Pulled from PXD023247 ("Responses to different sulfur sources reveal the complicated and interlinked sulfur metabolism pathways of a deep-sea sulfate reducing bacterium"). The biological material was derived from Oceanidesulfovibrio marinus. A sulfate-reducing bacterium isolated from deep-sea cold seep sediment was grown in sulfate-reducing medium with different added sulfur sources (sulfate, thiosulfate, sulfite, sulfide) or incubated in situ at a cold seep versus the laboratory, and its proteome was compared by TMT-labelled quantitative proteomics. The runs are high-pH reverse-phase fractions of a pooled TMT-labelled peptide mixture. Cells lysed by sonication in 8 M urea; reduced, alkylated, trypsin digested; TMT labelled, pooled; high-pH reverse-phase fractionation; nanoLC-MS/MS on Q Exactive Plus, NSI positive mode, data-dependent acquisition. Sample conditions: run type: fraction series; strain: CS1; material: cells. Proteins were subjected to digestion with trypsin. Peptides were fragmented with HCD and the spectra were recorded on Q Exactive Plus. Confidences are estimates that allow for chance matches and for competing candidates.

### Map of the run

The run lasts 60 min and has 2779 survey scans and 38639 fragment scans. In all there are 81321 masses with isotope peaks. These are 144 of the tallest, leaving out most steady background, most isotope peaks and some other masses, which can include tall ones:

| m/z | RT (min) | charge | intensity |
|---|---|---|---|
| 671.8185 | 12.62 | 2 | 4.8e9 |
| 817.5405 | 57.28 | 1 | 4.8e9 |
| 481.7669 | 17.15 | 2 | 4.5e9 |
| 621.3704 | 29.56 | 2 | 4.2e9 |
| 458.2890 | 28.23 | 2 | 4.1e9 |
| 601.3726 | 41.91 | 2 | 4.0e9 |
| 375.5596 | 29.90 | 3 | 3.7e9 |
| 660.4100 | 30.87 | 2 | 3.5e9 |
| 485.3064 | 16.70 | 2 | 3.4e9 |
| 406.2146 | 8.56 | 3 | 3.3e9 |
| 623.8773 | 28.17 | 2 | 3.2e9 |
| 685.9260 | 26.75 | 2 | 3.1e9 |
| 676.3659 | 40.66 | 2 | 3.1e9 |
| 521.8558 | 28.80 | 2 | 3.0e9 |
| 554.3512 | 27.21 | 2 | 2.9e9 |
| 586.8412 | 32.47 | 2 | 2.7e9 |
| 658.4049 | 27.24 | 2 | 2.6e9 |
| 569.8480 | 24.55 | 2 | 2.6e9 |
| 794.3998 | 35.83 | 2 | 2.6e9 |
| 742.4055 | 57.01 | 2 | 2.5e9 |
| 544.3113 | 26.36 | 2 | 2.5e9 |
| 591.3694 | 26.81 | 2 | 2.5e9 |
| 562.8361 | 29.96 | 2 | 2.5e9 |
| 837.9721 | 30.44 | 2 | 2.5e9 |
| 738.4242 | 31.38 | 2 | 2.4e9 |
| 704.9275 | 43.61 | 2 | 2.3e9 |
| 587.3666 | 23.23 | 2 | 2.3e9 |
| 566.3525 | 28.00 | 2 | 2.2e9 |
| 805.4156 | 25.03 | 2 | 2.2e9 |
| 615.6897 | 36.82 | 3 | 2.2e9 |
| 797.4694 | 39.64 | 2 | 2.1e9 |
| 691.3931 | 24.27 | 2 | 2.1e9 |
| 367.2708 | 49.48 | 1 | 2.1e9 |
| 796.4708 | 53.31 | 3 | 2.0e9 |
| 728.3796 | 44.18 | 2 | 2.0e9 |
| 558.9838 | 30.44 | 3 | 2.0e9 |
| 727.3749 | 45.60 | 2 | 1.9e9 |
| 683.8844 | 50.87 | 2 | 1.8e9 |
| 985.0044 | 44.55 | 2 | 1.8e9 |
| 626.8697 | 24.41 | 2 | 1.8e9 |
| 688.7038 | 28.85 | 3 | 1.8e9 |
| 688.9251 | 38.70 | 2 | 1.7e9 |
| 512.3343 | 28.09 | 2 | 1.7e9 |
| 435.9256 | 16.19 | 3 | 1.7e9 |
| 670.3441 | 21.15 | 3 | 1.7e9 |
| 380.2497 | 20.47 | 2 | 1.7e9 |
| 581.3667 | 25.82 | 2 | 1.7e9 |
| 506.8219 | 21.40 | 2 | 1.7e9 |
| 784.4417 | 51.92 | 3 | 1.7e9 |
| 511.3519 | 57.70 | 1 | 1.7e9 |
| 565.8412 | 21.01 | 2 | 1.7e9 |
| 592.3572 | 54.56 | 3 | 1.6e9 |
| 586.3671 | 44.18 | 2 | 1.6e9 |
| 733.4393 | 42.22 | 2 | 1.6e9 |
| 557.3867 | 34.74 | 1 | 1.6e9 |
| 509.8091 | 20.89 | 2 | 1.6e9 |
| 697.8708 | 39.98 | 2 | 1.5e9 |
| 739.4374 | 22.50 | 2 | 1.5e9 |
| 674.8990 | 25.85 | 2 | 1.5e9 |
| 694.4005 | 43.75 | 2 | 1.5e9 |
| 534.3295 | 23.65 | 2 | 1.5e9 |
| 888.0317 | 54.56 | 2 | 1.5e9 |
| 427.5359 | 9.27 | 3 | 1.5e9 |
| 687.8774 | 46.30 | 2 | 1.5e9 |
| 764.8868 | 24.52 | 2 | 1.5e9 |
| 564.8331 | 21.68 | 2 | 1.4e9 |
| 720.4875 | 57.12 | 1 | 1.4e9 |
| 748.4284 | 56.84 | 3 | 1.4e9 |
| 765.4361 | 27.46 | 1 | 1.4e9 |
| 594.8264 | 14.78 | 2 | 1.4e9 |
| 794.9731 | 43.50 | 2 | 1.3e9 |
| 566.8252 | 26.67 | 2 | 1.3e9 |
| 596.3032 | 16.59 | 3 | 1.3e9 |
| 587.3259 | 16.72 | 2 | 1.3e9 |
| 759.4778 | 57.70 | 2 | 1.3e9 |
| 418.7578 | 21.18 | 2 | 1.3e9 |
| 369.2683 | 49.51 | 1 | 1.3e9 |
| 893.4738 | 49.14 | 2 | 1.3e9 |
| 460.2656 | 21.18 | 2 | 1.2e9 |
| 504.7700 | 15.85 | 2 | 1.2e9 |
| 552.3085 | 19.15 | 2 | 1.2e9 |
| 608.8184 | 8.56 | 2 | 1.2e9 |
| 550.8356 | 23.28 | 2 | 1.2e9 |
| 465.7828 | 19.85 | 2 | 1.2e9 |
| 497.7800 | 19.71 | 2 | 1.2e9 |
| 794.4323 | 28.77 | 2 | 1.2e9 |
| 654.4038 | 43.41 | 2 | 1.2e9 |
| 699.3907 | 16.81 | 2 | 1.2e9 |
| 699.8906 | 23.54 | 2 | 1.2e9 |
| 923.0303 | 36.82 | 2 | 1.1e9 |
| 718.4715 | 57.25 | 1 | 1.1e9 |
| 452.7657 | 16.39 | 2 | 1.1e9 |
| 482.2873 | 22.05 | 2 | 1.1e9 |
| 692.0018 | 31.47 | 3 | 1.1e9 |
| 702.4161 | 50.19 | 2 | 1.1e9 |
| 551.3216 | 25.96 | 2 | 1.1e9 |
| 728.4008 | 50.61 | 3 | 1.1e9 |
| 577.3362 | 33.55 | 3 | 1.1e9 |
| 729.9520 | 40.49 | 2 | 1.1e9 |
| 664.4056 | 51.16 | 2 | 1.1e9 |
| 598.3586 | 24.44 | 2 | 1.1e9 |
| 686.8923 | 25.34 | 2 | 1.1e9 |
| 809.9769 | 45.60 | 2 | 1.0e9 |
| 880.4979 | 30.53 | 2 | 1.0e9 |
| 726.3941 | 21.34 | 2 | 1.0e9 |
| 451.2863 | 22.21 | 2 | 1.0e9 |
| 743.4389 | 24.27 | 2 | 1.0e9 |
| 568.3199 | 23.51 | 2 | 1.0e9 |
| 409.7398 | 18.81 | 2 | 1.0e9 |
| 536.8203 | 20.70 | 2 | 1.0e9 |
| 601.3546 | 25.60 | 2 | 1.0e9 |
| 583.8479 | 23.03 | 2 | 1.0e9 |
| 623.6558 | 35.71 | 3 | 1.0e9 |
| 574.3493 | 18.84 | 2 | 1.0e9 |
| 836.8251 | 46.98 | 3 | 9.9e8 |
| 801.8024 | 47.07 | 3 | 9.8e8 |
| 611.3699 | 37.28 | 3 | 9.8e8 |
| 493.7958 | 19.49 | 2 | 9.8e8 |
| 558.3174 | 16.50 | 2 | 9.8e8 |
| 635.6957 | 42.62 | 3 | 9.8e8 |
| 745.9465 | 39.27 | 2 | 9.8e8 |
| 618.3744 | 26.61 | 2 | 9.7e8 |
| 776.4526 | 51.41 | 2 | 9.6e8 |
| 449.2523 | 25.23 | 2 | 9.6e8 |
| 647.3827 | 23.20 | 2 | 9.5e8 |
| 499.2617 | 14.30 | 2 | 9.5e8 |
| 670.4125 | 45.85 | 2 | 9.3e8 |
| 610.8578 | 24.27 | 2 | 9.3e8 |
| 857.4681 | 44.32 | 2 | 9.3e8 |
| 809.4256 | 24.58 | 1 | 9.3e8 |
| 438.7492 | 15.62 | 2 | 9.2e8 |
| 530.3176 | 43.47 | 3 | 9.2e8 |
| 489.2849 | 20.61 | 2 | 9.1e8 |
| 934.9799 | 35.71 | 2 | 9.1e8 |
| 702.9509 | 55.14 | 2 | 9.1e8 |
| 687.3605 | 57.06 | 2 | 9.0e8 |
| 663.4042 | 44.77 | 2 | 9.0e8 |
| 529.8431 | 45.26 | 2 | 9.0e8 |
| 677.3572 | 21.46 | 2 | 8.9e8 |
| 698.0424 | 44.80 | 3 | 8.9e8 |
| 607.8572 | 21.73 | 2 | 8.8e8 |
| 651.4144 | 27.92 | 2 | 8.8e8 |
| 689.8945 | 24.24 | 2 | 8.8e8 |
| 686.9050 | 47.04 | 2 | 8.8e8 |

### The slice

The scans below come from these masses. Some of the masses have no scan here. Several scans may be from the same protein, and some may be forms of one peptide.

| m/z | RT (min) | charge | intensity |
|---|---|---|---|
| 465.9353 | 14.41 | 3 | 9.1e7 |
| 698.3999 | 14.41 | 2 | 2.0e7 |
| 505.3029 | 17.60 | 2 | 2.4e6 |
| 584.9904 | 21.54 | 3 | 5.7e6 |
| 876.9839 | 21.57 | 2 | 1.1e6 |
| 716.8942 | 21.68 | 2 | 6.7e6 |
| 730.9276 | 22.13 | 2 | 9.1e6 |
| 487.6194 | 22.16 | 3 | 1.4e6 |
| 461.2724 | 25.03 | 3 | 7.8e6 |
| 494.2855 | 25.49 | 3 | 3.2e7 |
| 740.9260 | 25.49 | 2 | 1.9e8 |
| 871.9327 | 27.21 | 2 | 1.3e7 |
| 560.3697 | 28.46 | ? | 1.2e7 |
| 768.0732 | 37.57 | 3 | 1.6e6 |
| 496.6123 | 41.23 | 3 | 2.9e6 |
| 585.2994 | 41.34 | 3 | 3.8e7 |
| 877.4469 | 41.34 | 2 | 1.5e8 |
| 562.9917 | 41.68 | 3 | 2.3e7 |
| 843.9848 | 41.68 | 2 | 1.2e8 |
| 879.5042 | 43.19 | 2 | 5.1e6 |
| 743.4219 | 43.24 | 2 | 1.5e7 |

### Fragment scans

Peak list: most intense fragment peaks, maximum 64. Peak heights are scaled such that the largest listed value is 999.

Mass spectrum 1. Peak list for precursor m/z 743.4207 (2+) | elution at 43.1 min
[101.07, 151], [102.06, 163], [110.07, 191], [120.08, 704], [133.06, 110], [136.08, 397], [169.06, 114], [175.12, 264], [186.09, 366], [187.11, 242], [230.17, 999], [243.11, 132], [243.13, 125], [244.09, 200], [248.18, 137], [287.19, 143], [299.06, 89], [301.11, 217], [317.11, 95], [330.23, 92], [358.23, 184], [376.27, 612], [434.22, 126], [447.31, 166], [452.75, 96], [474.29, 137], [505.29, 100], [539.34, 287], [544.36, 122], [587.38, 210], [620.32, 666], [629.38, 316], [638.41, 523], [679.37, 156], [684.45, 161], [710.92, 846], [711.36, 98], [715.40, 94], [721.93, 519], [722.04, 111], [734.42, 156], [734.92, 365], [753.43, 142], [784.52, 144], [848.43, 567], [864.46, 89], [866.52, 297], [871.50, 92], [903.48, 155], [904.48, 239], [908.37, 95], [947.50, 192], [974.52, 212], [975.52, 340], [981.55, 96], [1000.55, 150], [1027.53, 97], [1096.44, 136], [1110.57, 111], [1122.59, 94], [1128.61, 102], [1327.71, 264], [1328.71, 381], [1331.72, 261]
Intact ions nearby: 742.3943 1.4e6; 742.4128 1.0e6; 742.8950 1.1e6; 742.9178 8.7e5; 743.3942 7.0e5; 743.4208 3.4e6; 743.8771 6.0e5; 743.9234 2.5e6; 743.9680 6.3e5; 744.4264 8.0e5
Peaks accounted for: 120.08 [imm. F]; 136.08 [imm. Y]; 230.17 [tag ion]; 287.19 [b1]; 330.23 [a2]; 358.23 [b2]; 376.27 [y1]; 505.29 [b3]; 539.34 [y2]; 620.32 [b4]; 638.41 [y3]; 715.40 [b5-18]; 734.42 [prec-18(2+)]; 753.43 [y4]; 848.43 [b6]; 866.52 [y5]; 947.50 [b7]; 981.55 [y6]; 1110.57 [b8]; 1128.61 [y7]
Ranking:
1. (tmt)-GAFDLDVYK(tmt) (high, 99%)
Protein: HD domain-containing protein (DQK91_13800, A0A6P1ZEQ1)

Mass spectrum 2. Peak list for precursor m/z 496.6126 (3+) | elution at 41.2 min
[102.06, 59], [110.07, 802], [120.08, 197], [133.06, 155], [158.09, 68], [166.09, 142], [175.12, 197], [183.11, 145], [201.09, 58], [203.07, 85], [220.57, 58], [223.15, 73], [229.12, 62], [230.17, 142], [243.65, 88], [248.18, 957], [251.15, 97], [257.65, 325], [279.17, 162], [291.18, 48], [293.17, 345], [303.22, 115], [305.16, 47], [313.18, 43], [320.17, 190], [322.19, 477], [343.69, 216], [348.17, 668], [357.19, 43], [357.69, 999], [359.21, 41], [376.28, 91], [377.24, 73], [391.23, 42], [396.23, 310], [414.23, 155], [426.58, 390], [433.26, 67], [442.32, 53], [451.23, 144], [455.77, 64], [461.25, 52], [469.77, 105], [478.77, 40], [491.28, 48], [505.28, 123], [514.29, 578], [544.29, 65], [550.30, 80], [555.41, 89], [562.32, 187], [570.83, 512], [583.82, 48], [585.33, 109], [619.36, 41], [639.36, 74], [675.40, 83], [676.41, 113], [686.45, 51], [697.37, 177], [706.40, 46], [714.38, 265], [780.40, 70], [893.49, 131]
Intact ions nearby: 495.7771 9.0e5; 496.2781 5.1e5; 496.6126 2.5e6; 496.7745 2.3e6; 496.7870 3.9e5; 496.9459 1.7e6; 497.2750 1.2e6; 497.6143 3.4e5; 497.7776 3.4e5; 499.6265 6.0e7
Peaks accounted for: no assignments
Ranking: none found

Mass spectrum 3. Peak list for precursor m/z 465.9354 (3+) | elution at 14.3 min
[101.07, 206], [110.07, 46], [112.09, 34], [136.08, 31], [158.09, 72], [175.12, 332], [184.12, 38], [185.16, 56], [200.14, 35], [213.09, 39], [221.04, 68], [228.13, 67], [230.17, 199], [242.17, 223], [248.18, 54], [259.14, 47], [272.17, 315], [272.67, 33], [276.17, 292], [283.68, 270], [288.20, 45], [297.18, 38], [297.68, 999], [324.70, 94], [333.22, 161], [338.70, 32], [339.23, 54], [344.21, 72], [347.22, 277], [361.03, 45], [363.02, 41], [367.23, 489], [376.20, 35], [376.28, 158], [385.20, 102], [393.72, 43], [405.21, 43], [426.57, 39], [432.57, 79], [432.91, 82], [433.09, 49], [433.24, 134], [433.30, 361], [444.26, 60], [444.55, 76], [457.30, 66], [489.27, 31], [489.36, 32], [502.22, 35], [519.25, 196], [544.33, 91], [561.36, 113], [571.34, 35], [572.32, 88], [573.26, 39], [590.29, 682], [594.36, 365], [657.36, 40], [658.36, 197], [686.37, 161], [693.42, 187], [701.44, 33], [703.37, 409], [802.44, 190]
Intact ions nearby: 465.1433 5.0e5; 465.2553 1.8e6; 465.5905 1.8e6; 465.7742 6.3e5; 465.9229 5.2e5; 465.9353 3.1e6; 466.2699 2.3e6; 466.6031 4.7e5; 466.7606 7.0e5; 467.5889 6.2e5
Peaks accounted for: 101.07 [imm. Q]; 110.07 [imm. H]; 112.09 [imm. R-17]; 158.09 [y1-17]; 175.12 [y1]; 184.12 [b1(2+)]; 200.14 [int(VQ-28)]; 228.13 [int(VQ)]; 230.17 [tag ion]; 259.14 [y2-17]; 276.17 [y2]; 297.68 [b3(2+)]; 338.70 [b4-17(2+)]; 339.23 [a1]; 347.22 [b4(2+)]; 367.23 [b1]; 405.21 [y3]; 502.22 [y4-17]; 519.25 [y4]; 573.26 [y5-17]; 590.29 [y5]; 594.36 [b3]; 693.42 [b4]; 703.37 [y6]; 802.44 [y7]
Ranking:
1. (tmt)-HVQVIANETR (high, 99%)
Protein: Methylthioribose-1-phosphate isomerase (mtnA, A0A6P1ZH20)

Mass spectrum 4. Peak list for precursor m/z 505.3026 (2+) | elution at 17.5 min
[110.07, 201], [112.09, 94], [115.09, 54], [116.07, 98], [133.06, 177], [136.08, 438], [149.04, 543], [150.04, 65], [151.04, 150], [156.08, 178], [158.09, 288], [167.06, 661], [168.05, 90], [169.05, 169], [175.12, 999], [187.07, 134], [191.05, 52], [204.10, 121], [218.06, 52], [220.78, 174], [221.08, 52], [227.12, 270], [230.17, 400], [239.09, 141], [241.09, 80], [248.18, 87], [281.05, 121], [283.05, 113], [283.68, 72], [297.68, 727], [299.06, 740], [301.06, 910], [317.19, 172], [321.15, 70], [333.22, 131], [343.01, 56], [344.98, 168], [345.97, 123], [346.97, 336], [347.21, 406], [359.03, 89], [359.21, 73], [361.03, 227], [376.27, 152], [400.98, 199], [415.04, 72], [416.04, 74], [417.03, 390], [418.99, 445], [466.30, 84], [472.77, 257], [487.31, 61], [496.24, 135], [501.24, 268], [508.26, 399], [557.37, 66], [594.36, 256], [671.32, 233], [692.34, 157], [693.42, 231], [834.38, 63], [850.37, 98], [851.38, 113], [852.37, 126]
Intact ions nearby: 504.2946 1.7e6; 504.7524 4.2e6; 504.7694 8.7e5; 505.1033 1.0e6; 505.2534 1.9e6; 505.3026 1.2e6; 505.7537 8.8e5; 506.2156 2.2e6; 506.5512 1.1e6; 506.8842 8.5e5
Relative to scan 3, the neutral mass is about 386.19 Da lighter. The peaks in common include scan 3's b3, b4 and b4(2+). Moved by the same mass: scan 3's y4 to 133.06 (y1 here), y5 to 204.10 (y2 here).
Peaks accounted for: 110.07 [imm. H]; 133.06 [y1]; 187.07 [y2-17]; 204.10 [y2]; 230.17 [tag ion]; 347.21 [b4(2+)]; 466.30 [b2]; 594.36 [b3]; 693.42 [b4]
Ranking:
1. (tmt)-HVQVIAN (medium, 75%)
Protein: Methylthioribose-1-phosphate isomerase (mtnA, A0A6P1ZH20), if the peptide is right

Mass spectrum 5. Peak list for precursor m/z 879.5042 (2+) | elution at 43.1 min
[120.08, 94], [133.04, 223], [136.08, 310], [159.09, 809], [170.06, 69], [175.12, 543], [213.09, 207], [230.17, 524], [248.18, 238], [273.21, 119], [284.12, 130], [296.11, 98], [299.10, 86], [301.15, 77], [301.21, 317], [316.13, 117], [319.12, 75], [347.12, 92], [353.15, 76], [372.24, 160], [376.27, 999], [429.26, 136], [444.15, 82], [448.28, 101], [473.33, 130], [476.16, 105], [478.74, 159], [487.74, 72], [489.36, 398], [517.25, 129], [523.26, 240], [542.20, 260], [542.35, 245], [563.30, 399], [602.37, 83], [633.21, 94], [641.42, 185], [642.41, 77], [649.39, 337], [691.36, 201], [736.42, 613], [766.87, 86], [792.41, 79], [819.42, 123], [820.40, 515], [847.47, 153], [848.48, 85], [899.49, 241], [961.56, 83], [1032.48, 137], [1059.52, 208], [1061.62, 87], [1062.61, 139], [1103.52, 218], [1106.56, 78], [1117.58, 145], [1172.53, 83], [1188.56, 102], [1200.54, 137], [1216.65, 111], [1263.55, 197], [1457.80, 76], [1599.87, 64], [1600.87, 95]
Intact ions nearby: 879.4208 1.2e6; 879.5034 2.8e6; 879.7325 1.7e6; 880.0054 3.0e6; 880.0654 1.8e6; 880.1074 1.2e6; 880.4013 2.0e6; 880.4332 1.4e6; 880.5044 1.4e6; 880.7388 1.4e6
Peaks accounted for: 175.12 [y1]; 230.17 [tag ion]; 273.21 [a1]; 301.21 [b1]; 372.24 [b2]; 429.26 [b3]; 542.35 [b4]; 641.42 [b5]; 1117.58 [y11]; 1216.65 [y12]; 1457.80 [y15]
Ranking:
1. (tmt)-AAGIVGETGSVLALDR (medium, 80%)
Protein: Methyltransferase domain-containing protein (E8L03_16625, A0ABX6NL84), if the peptide is right

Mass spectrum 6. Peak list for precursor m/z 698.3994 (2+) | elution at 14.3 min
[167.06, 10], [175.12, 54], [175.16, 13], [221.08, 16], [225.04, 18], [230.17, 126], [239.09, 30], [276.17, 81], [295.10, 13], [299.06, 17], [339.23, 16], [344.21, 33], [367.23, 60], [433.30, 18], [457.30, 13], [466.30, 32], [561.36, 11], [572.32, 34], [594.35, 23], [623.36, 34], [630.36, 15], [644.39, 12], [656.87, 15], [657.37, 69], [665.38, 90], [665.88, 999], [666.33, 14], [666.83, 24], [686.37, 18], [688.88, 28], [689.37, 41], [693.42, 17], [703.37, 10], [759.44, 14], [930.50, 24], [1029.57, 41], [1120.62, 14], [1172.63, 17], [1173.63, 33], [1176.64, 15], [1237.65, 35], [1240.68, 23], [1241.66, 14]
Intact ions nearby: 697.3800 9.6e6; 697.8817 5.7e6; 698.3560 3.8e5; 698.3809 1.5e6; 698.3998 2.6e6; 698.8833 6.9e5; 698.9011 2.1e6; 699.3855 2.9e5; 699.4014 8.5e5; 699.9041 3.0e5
The same neutral mass as scan 3, at another charge and at about the same time. The peaks in common include scan 3's b1, b3, b4, y1, y2 and y6.
Peaks accounted for: 175.12 [y1]; 230.17 [tag ion]; 276.17 [y2]; 339.23 [a1]; 367.23 [b1]; 466.30 [b2]; 594.35 [b3]; 693.42 [b4]; 703.37 [y6]; 930.50 [y8]; 1029.57 [y9]; 1120.62 [b8]
Ranking:
1. (tmt)-HVQVIANETR (high, 99%)
Protein: Methylthioribose-1-phosphate isomerase (mtnA, A0A6P1ZH20)

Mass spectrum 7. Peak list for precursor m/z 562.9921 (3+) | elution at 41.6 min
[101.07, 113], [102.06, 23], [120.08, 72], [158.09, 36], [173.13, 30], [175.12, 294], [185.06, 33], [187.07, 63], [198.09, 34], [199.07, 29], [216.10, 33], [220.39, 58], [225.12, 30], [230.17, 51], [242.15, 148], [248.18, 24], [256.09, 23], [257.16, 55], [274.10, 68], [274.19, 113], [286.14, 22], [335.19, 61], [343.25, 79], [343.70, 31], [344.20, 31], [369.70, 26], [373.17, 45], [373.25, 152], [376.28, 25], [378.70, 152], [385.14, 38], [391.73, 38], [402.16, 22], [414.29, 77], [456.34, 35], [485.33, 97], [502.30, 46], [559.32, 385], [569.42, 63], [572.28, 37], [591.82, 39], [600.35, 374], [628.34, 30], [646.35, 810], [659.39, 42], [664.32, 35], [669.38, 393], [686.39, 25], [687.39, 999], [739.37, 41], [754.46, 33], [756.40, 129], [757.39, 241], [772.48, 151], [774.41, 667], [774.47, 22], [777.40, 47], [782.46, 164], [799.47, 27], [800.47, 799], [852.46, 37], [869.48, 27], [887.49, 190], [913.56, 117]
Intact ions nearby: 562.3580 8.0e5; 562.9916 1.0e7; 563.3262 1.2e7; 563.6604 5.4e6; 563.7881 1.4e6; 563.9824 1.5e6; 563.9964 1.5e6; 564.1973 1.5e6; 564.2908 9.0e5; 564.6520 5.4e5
Peaks accounted for: 101.07 [imm. Q]; 102.06 [imm. E]; 158.09 [y1-17]; 175.12 [y1]; 187.07 [int(AD)]; 198.09 [int(QS-18)]; 216.10 [int(QS)]; 230.17 [tag ion]; 242.15 [int(LQ)]; 256.09 [int(ADS-18)]; 257.16 [y2-17]; 274.10 [int(ADS)]; 274.19 [y2]; 286.14 [int(GEV)]; 343.25 [b1]; 373.17 [int(SGEV)]; 373.25 [y3]; 378.70 [y7-18(2+)]; 402.16 [int(QSGE)]; 414.29 [b2]; 485.33 [b3]; 502.30 [y4]; 559.32 [y5]; 600.35 [b4]; 628.34 [y6-18]; 646.35 [y6]; 659.39 [a5]; 669.38 [b5-18]; 687.39 [b5]; 756.40 [y7-18]; 757.39 [y7-17]; 772.48 [a6]; 774.41 [y7]; 782.46 [b6-18]; 800.47 [b6]; 869.48 [y8-18]; 887.49 [y8]; 913.56 [b7]
Ranking:
1. (tmt)-LAADSLLQSGEVVR (high, 99%)
Protein: LysR family transcriptional regulator (DQK91_15985, A0A6P1ZDB4)

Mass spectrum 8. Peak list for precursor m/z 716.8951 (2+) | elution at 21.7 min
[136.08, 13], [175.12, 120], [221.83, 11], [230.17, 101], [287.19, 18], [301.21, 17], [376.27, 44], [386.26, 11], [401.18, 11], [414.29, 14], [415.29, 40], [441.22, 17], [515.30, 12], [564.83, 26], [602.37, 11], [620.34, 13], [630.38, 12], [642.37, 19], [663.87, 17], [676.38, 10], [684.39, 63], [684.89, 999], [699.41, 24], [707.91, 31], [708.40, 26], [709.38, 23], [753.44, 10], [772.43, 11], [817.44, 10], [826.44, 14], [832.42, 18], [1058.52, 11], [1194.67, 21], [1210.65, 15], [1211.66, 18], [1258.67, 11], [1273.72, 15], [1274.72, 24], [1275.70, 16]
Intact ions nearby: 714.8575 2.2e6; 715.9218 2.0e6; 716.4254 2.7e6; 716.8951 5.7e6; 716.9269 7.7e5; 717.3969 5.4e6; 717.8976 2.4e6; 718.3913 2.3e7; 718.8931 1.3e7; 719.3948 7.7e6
Peaks accounted for: 175.12 [y1]; 230.17 [tag ion]; 287.19 [b1]; 401.18 [y4-17]; 684.89 [prec-64(2+)]; 753.44 [b6-64]; 772.43 [y8]; 817.44 [b6]; 1194.67 [b11-64]; 1258.67 [b11]
Ranking:
1. (tmt)-GM(ox)VQGVVVGADR (fairly high, 90%)
Protein: Methylthioribose-1-phosphate isomerase (mtnA, A0A6P1ZH20)

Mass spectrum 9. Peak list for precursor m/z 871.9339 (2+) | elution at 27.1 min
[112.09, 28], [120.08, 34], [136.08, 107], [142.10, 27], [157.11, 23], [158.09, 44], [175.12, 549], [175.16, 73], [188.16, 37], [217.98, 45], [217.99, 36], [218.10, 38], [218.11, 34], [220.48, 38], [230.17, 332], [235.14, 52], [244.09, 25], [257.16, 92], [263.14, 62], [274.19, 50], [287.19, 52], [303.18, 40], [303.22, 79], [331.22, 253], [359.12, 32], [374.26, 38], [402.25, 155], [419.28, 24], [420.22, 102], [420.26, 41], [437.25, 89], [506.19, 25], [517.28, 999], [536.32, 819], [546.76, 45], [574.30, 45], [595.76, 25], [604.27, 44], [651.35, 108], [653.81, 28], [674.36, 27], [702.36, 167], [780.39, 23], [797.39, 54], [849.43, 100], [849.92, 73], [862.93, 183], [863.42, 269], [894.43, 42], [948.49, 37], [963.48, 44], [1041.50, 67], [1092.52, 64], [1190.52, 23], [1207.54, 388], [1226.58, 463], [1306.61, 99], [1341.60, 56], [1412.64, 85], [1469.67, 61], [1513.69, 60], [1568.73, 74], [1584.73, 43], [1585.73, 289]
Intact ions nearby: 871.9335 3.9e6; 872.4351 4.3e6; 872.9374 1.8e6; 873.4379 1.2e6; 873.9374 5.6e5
Peaks accounted for: 112.09 [imm. R-17]; 120.08 [imm. F]; 136.08 [imm. Y]; 157.11 [y1-18]; 158.09 [y1-17]; 175.12 [y1]; 230.17 [tag ion]; 235.14 [int(VY-28)]; 244.09 [int(NE)]; 257.16 [y2-17]; 263.14 [int(VY)]; 274.19 [y2]; 303.22 [a1]; 331.22 [b1]; 359.12 [int(NED)]; 374.26 [a2]; 402.25 [b2]; 420.22 [y3-17]; 437.25 [y3]; 506.19 [int(FNED)]; 517.28 [b3]; 536.32 [y4]; 574.30 [b4]; 651.35 [y5]; 674.36 [a5]; 702.36 [b5]; 780.39 [y6]; 849.43 [b6]; 862.93 [prec-18(2+)]; 863.42 [prec-17(2+)]; 894.43 [y7]; 963.48 [b7]; 1041.50 [y8]; 1092.52 [b8]; 1190.52 [b9-17]; 1207.54 [b9]; 1226.58 [y10]; 1306.61 [b10]; 1341.60 [y11]; 1412.64 [y12]; 1469.67 [b11]
Ranking:
1. (tmt)-TADGQFNEDVYVR (high, 99%)
Protein: Flagellar hook-associated protein 3 (flgL, A0ABX6NL50)

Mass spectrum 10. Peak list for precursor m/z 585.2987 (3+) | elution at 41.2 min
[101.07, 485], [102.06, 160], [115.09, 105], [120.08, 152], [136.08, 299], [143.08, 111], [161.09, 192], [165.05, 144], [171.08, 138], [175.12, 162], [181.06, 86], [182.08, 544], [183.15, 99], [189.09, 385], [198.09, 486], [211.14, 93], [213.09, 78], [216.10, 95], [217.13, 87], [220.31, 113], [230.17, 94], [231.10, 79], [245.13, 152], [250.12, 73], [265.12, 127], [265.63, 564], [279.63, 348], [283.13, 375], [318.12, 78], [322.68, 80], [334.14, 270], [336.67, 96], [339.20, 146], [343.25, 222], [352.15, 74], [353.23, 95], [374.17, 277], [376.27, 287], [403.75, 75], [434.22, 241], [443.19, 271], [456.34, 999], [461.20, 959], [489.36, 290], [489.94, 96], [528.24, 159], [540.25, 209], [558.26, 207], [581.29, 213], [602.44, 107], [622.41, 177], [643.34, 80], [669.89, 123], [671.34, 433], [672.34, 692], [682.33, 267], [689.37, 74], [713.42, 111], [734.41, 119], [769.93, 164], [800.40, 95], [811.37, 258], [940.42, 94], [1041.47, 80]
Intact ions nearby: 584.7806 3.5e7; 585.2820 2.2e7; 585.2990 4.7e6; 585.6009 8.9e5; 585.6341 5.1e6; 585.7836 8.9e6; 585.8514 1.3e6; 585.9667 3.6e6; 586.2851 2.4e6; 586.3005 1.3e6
Peaks accounted for: 102.06 [imm. E]; 120.08 [imm. F]; 175.12 [y1]; 230.17 [tag ion]; 318.12 [y2-17]; 343.25 [b1]; 434.22 [y3]; 456.34 [b2]; 581.29 [y4]; 682.33 [y5]; 713.42 [b4]; 811.37 [y6]; 940.42 [y7]; 1041.47 [y8]
Ranking:
1. (tmt)-LLPC(cam)TEETFVC(cam)R (high, 99%)
Protein: Methylthioribose-1-phosphate isomerase (mtnA, A0A6P1ZH20)

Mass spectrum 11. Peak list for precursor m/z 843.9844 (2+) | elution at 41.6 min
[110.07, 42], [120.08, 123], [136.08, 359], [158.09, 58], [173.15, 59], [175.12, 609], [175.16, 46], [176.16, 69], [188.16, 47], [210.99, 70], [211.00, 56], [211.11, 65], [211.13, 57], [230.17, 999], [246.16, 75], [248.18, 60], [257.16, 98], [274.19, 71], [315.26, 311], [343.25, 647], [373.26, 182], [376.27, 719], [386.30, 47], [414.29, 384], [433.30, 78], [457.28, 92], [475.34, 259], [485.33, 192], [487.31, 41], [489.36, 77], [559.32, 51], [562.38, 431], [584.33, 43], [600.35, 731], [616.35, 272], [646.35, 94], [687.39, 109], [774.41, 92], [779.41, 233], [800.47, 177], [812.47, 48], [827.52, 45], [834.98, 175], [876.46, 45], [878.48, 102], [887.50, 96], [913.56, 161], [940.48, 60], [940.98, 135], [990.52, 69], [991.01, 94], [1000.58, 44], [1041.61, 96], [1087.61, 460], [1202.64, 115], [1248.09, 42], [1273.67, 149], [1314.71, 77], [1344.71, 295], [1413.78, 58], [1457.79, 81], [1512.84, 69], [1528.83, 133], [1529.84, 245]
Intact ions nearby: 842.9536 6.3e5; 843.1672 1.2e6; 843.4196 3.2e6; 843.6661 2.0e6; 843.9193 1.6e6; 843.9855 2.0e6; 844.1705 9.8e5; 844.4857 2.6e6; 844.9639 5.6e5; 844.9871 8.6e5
The same neutral mass as scan 7, in a different charge state and at about the same time. Shared peaks include scan 7's b7, y1, y2, y3, y5, y6, y7 and y8.
Peaks accounted for: 158.09 [y1-17]; 175.12 [y1]; 230.17 [tag ion]; 257.16 [y2-17]; 274.19 [y2]; 315.26 [a1]; 343.25 [b1]; 373.26 [y3]; 386.30 [a2]; 414.29 [b2]; 485.33 [b3]; 559.32 [y5]; 600.35 [b4]; 646.35 [y6]; 687.39 [b5]; 774.41 [y7]; 800.47 [b6]; 834.98 [prec-18(2+)]; 887.50 [y8]; 913.56 [b7]; 1000.58 [y9]; 1041.61 [b8]; 1087.61 [y10]; 1202.64 [y11]; 1273.67 [y12]; 1314.71 [b11]; 1344.71 [y13]; 1413.78 [b12]; 1512.84 [b13]
Ranking:
1. (tmt)-LAADSLLQSGEVVR (high, 99%)
Protein: LysR family transcriptional regulator (DQK91_15985, A0A6P1ZDB4)

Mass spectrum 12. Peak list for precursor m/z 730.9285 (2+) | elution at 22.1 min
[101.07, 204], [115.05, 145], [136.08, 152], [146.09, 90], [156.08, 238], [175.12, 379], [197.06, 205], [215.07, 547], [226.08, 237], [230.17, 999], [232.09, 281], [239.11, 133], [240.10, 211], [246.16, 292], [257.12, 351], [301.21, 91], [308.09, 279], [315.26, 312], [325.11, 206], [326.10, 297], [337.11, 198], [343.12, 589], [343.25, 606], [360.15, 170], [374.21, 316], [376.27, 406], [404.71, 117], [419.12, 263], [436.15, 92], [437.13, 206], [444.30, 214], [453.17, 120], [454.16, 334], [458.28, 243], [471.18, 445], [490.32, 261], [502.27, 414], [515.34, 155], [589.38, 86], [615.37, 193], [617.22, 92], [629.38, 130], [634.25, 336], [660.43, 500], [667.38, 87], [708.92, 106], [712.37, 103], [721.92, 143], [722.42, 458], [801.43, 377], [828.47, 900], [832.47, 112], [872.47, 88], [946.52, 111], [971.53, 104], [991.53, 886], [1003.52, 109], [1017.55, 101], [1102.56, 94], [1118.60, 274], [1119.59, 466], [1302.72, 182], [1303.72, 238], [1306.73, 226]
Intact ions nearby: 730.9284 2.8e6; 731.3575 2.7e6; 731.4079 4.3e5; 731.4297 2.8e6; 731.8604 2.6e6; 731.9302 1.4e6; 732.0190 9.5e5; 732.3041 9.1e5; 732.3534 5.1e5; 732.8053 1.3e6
Peaks accounted for: 230.17 [tag ion]; 315.26 [a1]; 343.25 [b1]; 376.27 [y1]; 444.30 [b2]; 490.32 [y2]; 515.34 [b3]; 589.38 [y3]; 629.38 [b4]; 660.43 [y4]; 721.92 [prec-18(2+)]; 722.42 [prec-17(2+)]; 801.43 [b6]; 832.47 [y6]; 872.47 [b7]; 946.52 [y7]; 971.53 [b8]; 1017.55 [y8]; 1118.60 [y9]
Ranking:
1. (tmt)-ITANGDAVNK(tmt) (high, 99%)
Protein: Methylthioribose-1-phosphate isomerase (mtnA, A0A6P1ZH20)

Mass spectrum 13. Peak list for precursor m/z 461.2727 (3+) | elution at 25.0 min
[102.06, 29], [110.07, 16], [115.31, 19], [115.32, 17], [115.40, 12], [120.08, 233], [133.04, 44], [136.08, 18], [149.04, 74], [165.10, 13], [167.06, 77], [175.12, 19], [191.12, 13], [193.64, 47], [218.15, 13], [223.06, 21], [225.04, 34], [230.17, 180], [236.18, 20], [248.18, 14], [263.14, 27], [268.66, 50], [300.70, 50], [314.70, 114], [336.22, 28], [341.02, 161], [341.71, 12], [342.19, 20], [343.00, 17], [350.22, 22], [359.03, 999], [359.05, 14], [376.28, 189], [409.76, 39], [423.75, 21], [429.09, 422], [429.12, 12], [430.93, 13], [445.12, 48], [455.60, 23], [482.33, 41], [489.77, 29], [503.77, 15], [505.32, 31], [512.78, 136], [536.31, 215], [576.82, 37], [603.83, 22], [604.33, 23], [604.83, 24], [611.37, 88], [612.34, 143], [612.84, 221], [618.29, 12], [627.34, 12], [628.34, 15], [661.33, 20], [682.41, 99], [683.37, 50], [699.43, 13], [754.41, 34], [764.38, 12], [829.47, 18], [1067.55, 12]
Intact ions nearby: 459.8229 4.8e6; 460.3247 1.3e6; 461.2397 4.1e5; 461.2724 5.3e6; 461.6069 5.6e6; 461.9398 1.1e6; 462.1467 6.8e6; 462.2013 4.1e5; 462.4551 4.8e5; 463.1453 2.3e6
Peaks accounted for: 102.06 [imm. E]; 120.08 [imm. F]; 133.04 [imm. C(cam)]; 193.64 [b1(2+)]; 230.17 [tag ion]; 268.66 [y2(2+)]; 314.70 [b3(2+)]; 341.71 [b4-17(2+)]; 342.19 [y3(2+)]; 350.22 [b4(2+)]; 376.28 [y1]; 423.75 [b5(2+)]; 455.60 [prec-17(3+)]; 482.33 [b2-17]; 489.77 [y6-18(2+)]; 503.77 [b6(2+)]; 536.31 [y2]; 611.37 [b3-17]; 682.41 [b4-17]; 683.37 [y3]; 699.43 [b4]; 754.41 [y4]; 829.47 [b5-17]
Ranking:
1. (tmt)-RLEAFC(cam)K(tmt) (high, 99%)
Protein: LysR family transcriptional regulator (DQK91_15985, A0A6P1ZDB4)

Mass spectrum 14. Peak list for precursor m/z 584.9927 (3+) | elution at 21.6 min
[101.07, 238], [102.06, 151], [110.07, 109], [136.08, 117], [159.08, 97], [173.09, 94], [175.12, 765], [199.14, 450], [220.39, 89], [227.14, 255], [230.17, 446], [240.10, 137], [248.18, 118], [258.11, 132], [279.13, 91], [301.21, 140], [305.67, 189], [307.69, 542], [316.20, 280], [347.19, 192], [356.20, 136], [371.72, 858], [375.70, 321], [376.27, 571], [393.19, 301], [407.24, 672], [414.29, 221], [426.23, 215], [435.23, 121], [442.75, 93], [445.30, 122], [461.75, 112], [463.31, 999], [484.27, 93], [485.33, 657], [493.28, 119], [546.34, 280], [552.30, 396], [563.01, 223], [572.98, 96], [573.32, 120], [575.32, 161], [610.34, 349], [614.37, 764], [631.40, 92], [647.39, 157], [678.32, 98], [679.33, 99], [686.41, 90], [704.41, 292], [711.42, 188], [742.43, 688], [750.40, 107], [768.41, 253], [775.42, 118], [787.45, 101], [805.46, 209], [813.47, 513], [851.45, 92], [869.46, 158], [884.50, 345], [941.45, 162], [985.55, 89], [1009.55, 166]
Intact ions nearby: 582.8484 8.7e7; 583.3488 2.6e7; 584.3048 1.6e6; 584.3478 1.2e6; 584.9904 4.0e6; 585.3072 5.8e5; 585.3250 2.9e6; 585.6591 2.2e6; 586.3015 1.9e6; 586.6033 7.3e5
Peaks accounted for: 101.07 [imm. Q]; 102.06 [imm. E]; 159.08 [int(TG)]; 173.09 [int(AT)]; 230.17 [tag ion]; 240.10 [int(EQ-18)]; 258.11 [int(EQ)]; 301.21 [b1]; 305.67 [y3(2+)]; 347.19 [y4-18(2+)]; 356.20 [y4(2+)]; 375.70 [y5-18(2+)]; 376.27 [y1]; 414.29 [b2]; 426.23 [y6-18(2+)]; 435.23 [y6(2+)]; 445.30 [y2-18]; 461.75 [y7-18(2+)]; 463.31 [y2]; 485.33 [b3]; 546.34 [y3-64]; 610.34 [y3]; 614.37 [b4]; 647.39 [y4-64]; 704.41 [y5-64]; 742.43 [b5]; 750.40 [y5-18]; 768.41 [y5]; 805.46 [y6-64]; 813.47 [b6]; 851.45 [y6-18]; 869.46 [y6]; 884.50 [b7]; 985.55 [b8]
Ranking:
1. (tmt)-ALAEQAATGTM(ox)SK(tmt) (high, 99%)
Protein: Flagellar hook-associated protein 3 (flgL, A0ABX6NL50)

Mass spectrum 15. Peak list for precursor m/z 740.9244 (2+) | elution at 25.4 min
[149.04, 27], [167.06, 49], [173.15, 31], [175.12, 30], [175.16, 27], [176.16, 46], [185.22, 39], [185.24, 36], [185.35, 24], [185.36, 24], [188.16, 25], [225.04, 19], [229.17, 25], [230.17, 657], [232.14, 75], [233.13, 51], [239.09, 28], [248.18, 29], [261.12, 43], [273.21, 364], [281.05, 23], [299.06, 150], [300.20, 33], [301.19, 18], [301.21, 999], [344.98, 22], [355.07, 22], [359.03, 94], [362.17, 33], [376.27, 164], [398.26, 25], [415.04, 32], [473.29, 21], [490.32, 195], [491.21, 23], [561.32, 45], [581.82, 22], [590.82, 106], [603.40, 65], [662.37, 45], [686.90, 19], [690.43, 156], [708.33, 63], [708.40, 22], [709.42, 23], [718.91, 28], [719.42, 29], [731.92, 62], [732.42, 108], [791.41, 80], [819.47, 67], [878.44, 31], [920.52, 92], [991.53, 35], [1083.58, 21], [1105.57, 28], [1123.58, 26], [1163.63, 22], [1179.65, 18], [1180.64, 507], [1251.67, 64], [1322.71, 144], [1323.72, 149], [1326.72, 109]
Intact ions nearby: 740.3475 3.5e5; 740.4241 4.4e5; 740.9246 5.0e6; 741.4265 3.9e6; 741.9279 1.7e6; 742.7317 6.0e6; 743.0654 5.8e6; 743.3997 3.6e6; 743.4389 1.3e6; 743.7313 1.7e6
Peaks accounted for: 230.17 [tag ion]; 233.13 [int(PY-28)]; 261.12 [int(PY)]; 273.21 [a1]; 301.21 [b1]; 362.17 [int(PYT)]; 376.27 [y1]; 398.26 [b2]; 473.29 [y2-17]; 490.32 [y2]; 491.21 [int(PYTE)]; 561.32 [b3]; 581.82 [y8-18(2+)]; 590.82 [y8(2+)]; 603.40 [y3]; 662.37 [b4]; 690.43 [y4]; 731.92 [prec-18(2+)]; 791.41 [b5]; 819.47 [y5]; 878.44 [b6]; 920.52 [y6]; 991.53 [b7]; 1083.58 [y7]; 1105.57 [b8]; 1180.64 [y8]
Ranking:
1. (tmt)-APYTESINK(tmt) (high, 99%)
Protein: Methylthioribose-1-phosphate isomerase (mtnA, A0A6P1ZH20)

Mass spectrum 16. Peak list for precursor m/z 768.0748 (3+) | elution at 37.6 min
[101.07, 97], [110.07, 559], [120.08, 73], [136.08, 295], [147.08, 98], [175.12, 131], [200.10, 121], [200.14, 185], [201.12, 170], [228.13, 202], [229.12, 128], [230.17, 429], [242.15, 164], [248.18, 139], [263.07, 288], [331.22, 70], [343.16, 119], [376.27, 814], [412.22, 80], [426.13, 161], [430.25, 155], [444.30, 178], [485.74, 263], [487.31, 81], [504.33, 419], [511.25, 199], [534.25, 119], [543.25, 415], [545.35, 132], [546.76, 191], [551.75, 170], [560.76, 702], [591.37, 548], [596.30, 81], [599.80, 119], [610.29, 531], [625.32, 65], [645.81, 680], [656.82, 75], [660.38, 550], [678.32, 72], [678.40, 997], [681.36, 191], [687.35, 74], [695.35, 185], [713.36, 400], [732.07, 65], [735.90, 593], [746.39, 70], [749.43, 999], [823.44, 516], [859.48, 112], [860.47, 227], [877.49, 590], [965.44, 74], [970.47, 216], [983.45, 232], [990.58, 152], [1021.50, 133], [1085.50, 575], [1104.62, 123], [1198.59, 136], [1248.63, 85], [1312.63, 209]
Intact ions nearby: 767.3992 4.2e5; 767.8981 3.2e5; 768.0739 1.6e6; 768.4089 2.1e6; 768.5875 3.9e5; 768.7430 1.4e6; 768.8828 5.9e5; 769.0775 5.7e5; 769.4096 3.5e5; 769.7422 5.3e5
Peaks accounted for: 101.07 [imm. Q]; 136.08 [imm. Y]; 200.10 [int(QA)]; 200.14 [int(LN-28)]; 201.12 [int(DL-28)]; 228.13 [int(LN)]; 229.12 [int(DL)]; 230.17 [tag ion]; 242.15 [int(IQ)]; 263.07 [int(M(ox)D)]; 331.22 [b1]; 343.16 [int(DLN)]; 376.27 [y1]; 426.13 [int(DYM(ox))]; 430.25 [y6-18(2+)]; 444.30 [b2]; 487.31 [y2-17]; 504.33 [y2]; 545.35 [b3]; 591.37 [y3]; 660.38 [b4]; 678.40 [y4]; 749.43 [y5]; 823.44 [b5]; 859.48 [y6-18]; 860.47 [y6-17]; 877.49 [y6]; 970.47 [b6]; 990.58 [y7]; 1021.50 [b7-64]; 1085.50 [b7]; 1104.62 [y8]; 1198.59 [b8]; 1248.63 [b9-64]; 1312.63 [b9]
Ranking:
1. (tmt)-TLTDYM(ox)DLNIQASSQK(tmt) (high, 99%)
Protein: Flagellar hook-associated protein 3 (flgL, A0ABX6NL50)

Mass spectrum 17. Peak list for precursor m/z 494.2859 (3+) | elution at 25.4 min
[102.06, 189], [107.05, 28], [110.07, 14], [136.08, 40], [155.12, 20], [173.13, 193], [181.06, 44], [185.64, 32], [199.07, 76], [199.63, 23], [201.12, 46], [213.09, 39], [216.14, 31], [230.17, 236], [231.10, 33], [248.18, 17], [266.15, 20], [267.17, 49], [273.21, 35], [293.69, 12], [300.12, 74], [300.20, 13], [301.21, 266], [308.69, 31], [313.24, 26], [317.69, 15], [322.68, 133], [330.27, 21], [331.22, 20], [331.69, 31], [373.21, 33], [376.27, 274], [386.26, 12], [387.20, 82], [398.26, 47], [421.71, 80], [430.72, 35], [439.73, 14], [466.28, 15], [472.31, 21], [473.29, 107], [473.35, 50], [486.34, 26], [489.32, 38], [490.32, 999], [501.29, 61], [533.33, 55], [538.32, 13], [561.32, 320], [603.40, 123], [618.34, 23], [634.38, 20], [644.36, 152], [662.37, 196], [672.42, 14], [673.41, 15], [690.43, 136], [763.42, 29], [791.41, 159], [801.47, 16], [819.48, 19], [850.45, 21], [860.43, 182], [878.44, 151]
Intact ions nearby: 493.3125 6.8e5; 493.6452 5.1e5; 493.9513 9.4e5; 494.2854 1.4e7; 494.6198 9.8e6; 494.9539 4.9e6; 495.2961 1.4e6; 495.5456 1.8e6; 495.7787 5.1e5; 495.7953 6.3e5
Same neutral mass as scan 15, at another charge and at about the same time. Shared peaks include scan 15's b4, b5, b6, y1, y2, y3, y4 and y5.
Peaks accounted for: 102.06 [imm. E]; 136.08 [imm. Y]; 173.13 [int(SI-28)]; 201.12 [int(SI)]; 213.09 [int(TE-18)]; 230.17 [tag ion]; 231.10 [int(TE)]; 273.21 [a1]; 293.69 [y3-17(2+)]; 301.21 [b1]; 376.27 [y1]; 398.26 [b2]; 472.31 [y2-18]; 473.29 [y2-17]; 490.32 [y2]; 533.33 [a3]; 561.32 [b3]; 603.40 [y3]; 634.38 [a4]; 644.36 [b4-18]; 662.37 [b4]; 672.42 [y4-18]; 673.41 [y4-17]; 690.43 [y4]; 763.42 [a5]; 791.41 [b5]; 801.47 [y5-18]; 819.48 [y5]; 850.45 [a6]; 860.43 [b6-18]; 878.44 [b6]
Ranking:
1. (tmt)-APYTESINK(tmt) (high, 99%)
Protein: Methylthioribose-1-phosphate isomerase (mtnA, A0A6P1ZH20)

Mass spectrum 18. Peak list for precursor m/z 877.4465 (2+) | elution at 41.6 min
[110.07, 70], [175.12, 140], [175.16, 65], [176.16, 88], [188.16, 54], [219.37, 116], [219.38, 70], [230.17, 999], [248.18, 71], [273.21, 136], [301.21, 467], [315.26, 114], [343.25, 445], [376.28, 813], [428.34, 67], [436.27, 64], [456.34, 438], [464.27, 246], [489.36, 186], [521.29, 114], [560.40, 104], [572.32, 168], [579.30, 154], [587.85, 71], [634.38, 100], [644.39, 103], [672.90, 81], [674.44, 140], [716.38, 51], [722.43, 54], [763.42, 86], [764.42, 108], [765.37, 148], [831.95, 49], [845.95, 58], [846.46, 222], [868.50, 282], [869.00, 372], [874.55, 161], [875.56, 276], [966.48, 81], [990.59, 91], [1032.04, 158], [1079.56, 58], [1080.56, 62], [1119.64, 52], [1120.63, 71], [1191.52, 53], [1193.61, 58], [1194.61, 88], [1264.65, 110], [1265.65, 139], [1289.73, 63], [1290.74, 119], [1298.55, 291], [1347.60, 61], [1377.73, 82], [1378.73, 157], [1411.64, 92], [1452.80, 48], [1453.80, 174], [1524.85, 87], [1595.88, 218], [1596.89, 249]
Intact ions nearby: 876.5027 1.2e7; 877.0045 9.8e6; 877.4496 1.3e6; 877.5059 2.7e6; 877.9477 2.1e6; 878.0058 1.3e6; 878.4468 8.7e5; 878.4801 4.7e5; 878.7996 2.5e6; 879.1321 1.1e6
The same neutral mass as scan 10, in a different charge state and at about the same time. Shared peaks include scan 10's b1, b2 and y1.
Peaks accounted for: 175.12 [y1]; 230.17 [tag ion]; 315.26 [a1]; 343.25 [b1]; 428.34 [a2]; 456.34 [b2]; 1298.55 [y10]; 1411.64 [y11]
Ranking:
1. (tmt)-LLPC(cam)TEETFVC(cam)R (fairly high, 90%)
Protein: Methylthioribose-1-phosphate isomerase (mtnA, A0A6P1ZH20)

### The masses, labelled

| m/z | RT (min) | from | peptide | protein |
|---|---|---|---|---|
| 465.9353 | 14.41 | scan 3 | (tmt)-HVQVIANETR | mtnA |
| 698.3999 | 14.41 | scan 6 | (tmt)-HVQVIANETR | mtnA |
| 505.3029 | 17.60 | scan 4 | (tmt)-HVQVIAN (uncertain) | mtnA, if the peptide is right |
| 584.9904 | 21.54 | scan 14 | (tmt)-ALAEQAATGTM(ox)SK(tmt) | flgL |
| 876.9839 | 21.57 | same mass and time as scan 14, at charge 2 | (tmt)-ALAEQAATGTM(ox)SK(tmt) | flgL |
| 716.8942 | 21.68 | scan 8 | (tmt)-GM(ox)VQGVVVGADR | mtnA |
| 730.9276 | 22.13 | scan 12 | (tmt)-ITANGDAVNK(tmt) | mtnA |
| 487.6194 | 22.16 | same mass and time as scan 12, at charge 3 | (tmt)-ITANGDAVNK(tmt) | mtnA |
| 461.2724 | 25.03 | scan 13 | (tmt)-RLEAFC(cam)K(tmt) | LysR family transcriptional regulator (A0A6P1ZDB4) |
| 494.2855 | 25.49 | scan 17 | (tmt)-APYTESINK(tmt) | mtnA |
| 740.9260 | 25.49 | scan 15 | (tmt)-APYTESINK(tmt) | mtnA |
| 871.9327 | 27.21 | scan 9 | (tmt)-TADGQFNEDVYVR | flgL |
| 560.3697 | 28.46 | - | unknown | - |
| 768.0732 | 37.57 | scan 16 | (tmt)-TLTDYM(ox)DLNIQASSQK(tmt) | flgL |
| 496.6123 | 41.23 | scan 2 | unknown | - |
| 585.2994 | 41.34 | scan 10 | (tmt)-LLPC(cam)TEETFVC(cam)R | mtnA |
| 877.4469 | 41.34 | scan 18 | (tmt)-LLPC(cam)TEETFVC(cam)R | mtnA |
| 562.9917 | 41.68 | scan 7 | (tmt)-LAADSLLQSGEVVR | LysR family transcriptional regulator (A0A6P1ZDB4) |
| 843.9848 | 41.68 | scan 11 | (tmt)-LAADSLLQSGEVVR | LysR family transcriptional regulator (A0A6P1ZDB4) |
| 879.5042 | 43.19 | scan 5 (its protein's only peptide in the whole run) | (tmt)-AAGIVGETGSVLALDR (uncertain) | Methyltransferase domain-containing protein (A0ABX6NL84), if the peptide is right (rests on one peptide) |
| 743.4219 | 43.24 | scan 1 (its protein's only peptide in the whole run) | (tmt)-GAFDLDVYK(tmt) | HD domain-containing protein (A0A6P1ZEQ1) (rests on one peptide) |

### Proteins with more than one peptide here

- Scans 3, 6, 8, 10, 12, 15, 17 and 18: 5 peptides of Methylthioribose-1-phosphate isomerase (mtnA, A0A6P1ZH20). These scans cover residues 21-32, 186-195, 230-251 and 337-345 of its 352 residues. Scan 4 may belong here too.
- Scans 7, 11 and 13: 2 peptides of LysR family transcriptional regulator (DQK91_15985, A0A6P1ZDB4). These scans cover residues 5-11 and 245-258 of its 310 residues.
- Scans 9, 14 and 16: 3 peptides of Flagellar hook-associated protein 3 (flgL, A0ABX6NL50). These scans cover residues 19-34, 92-104 and 275-287 of its 508 residues.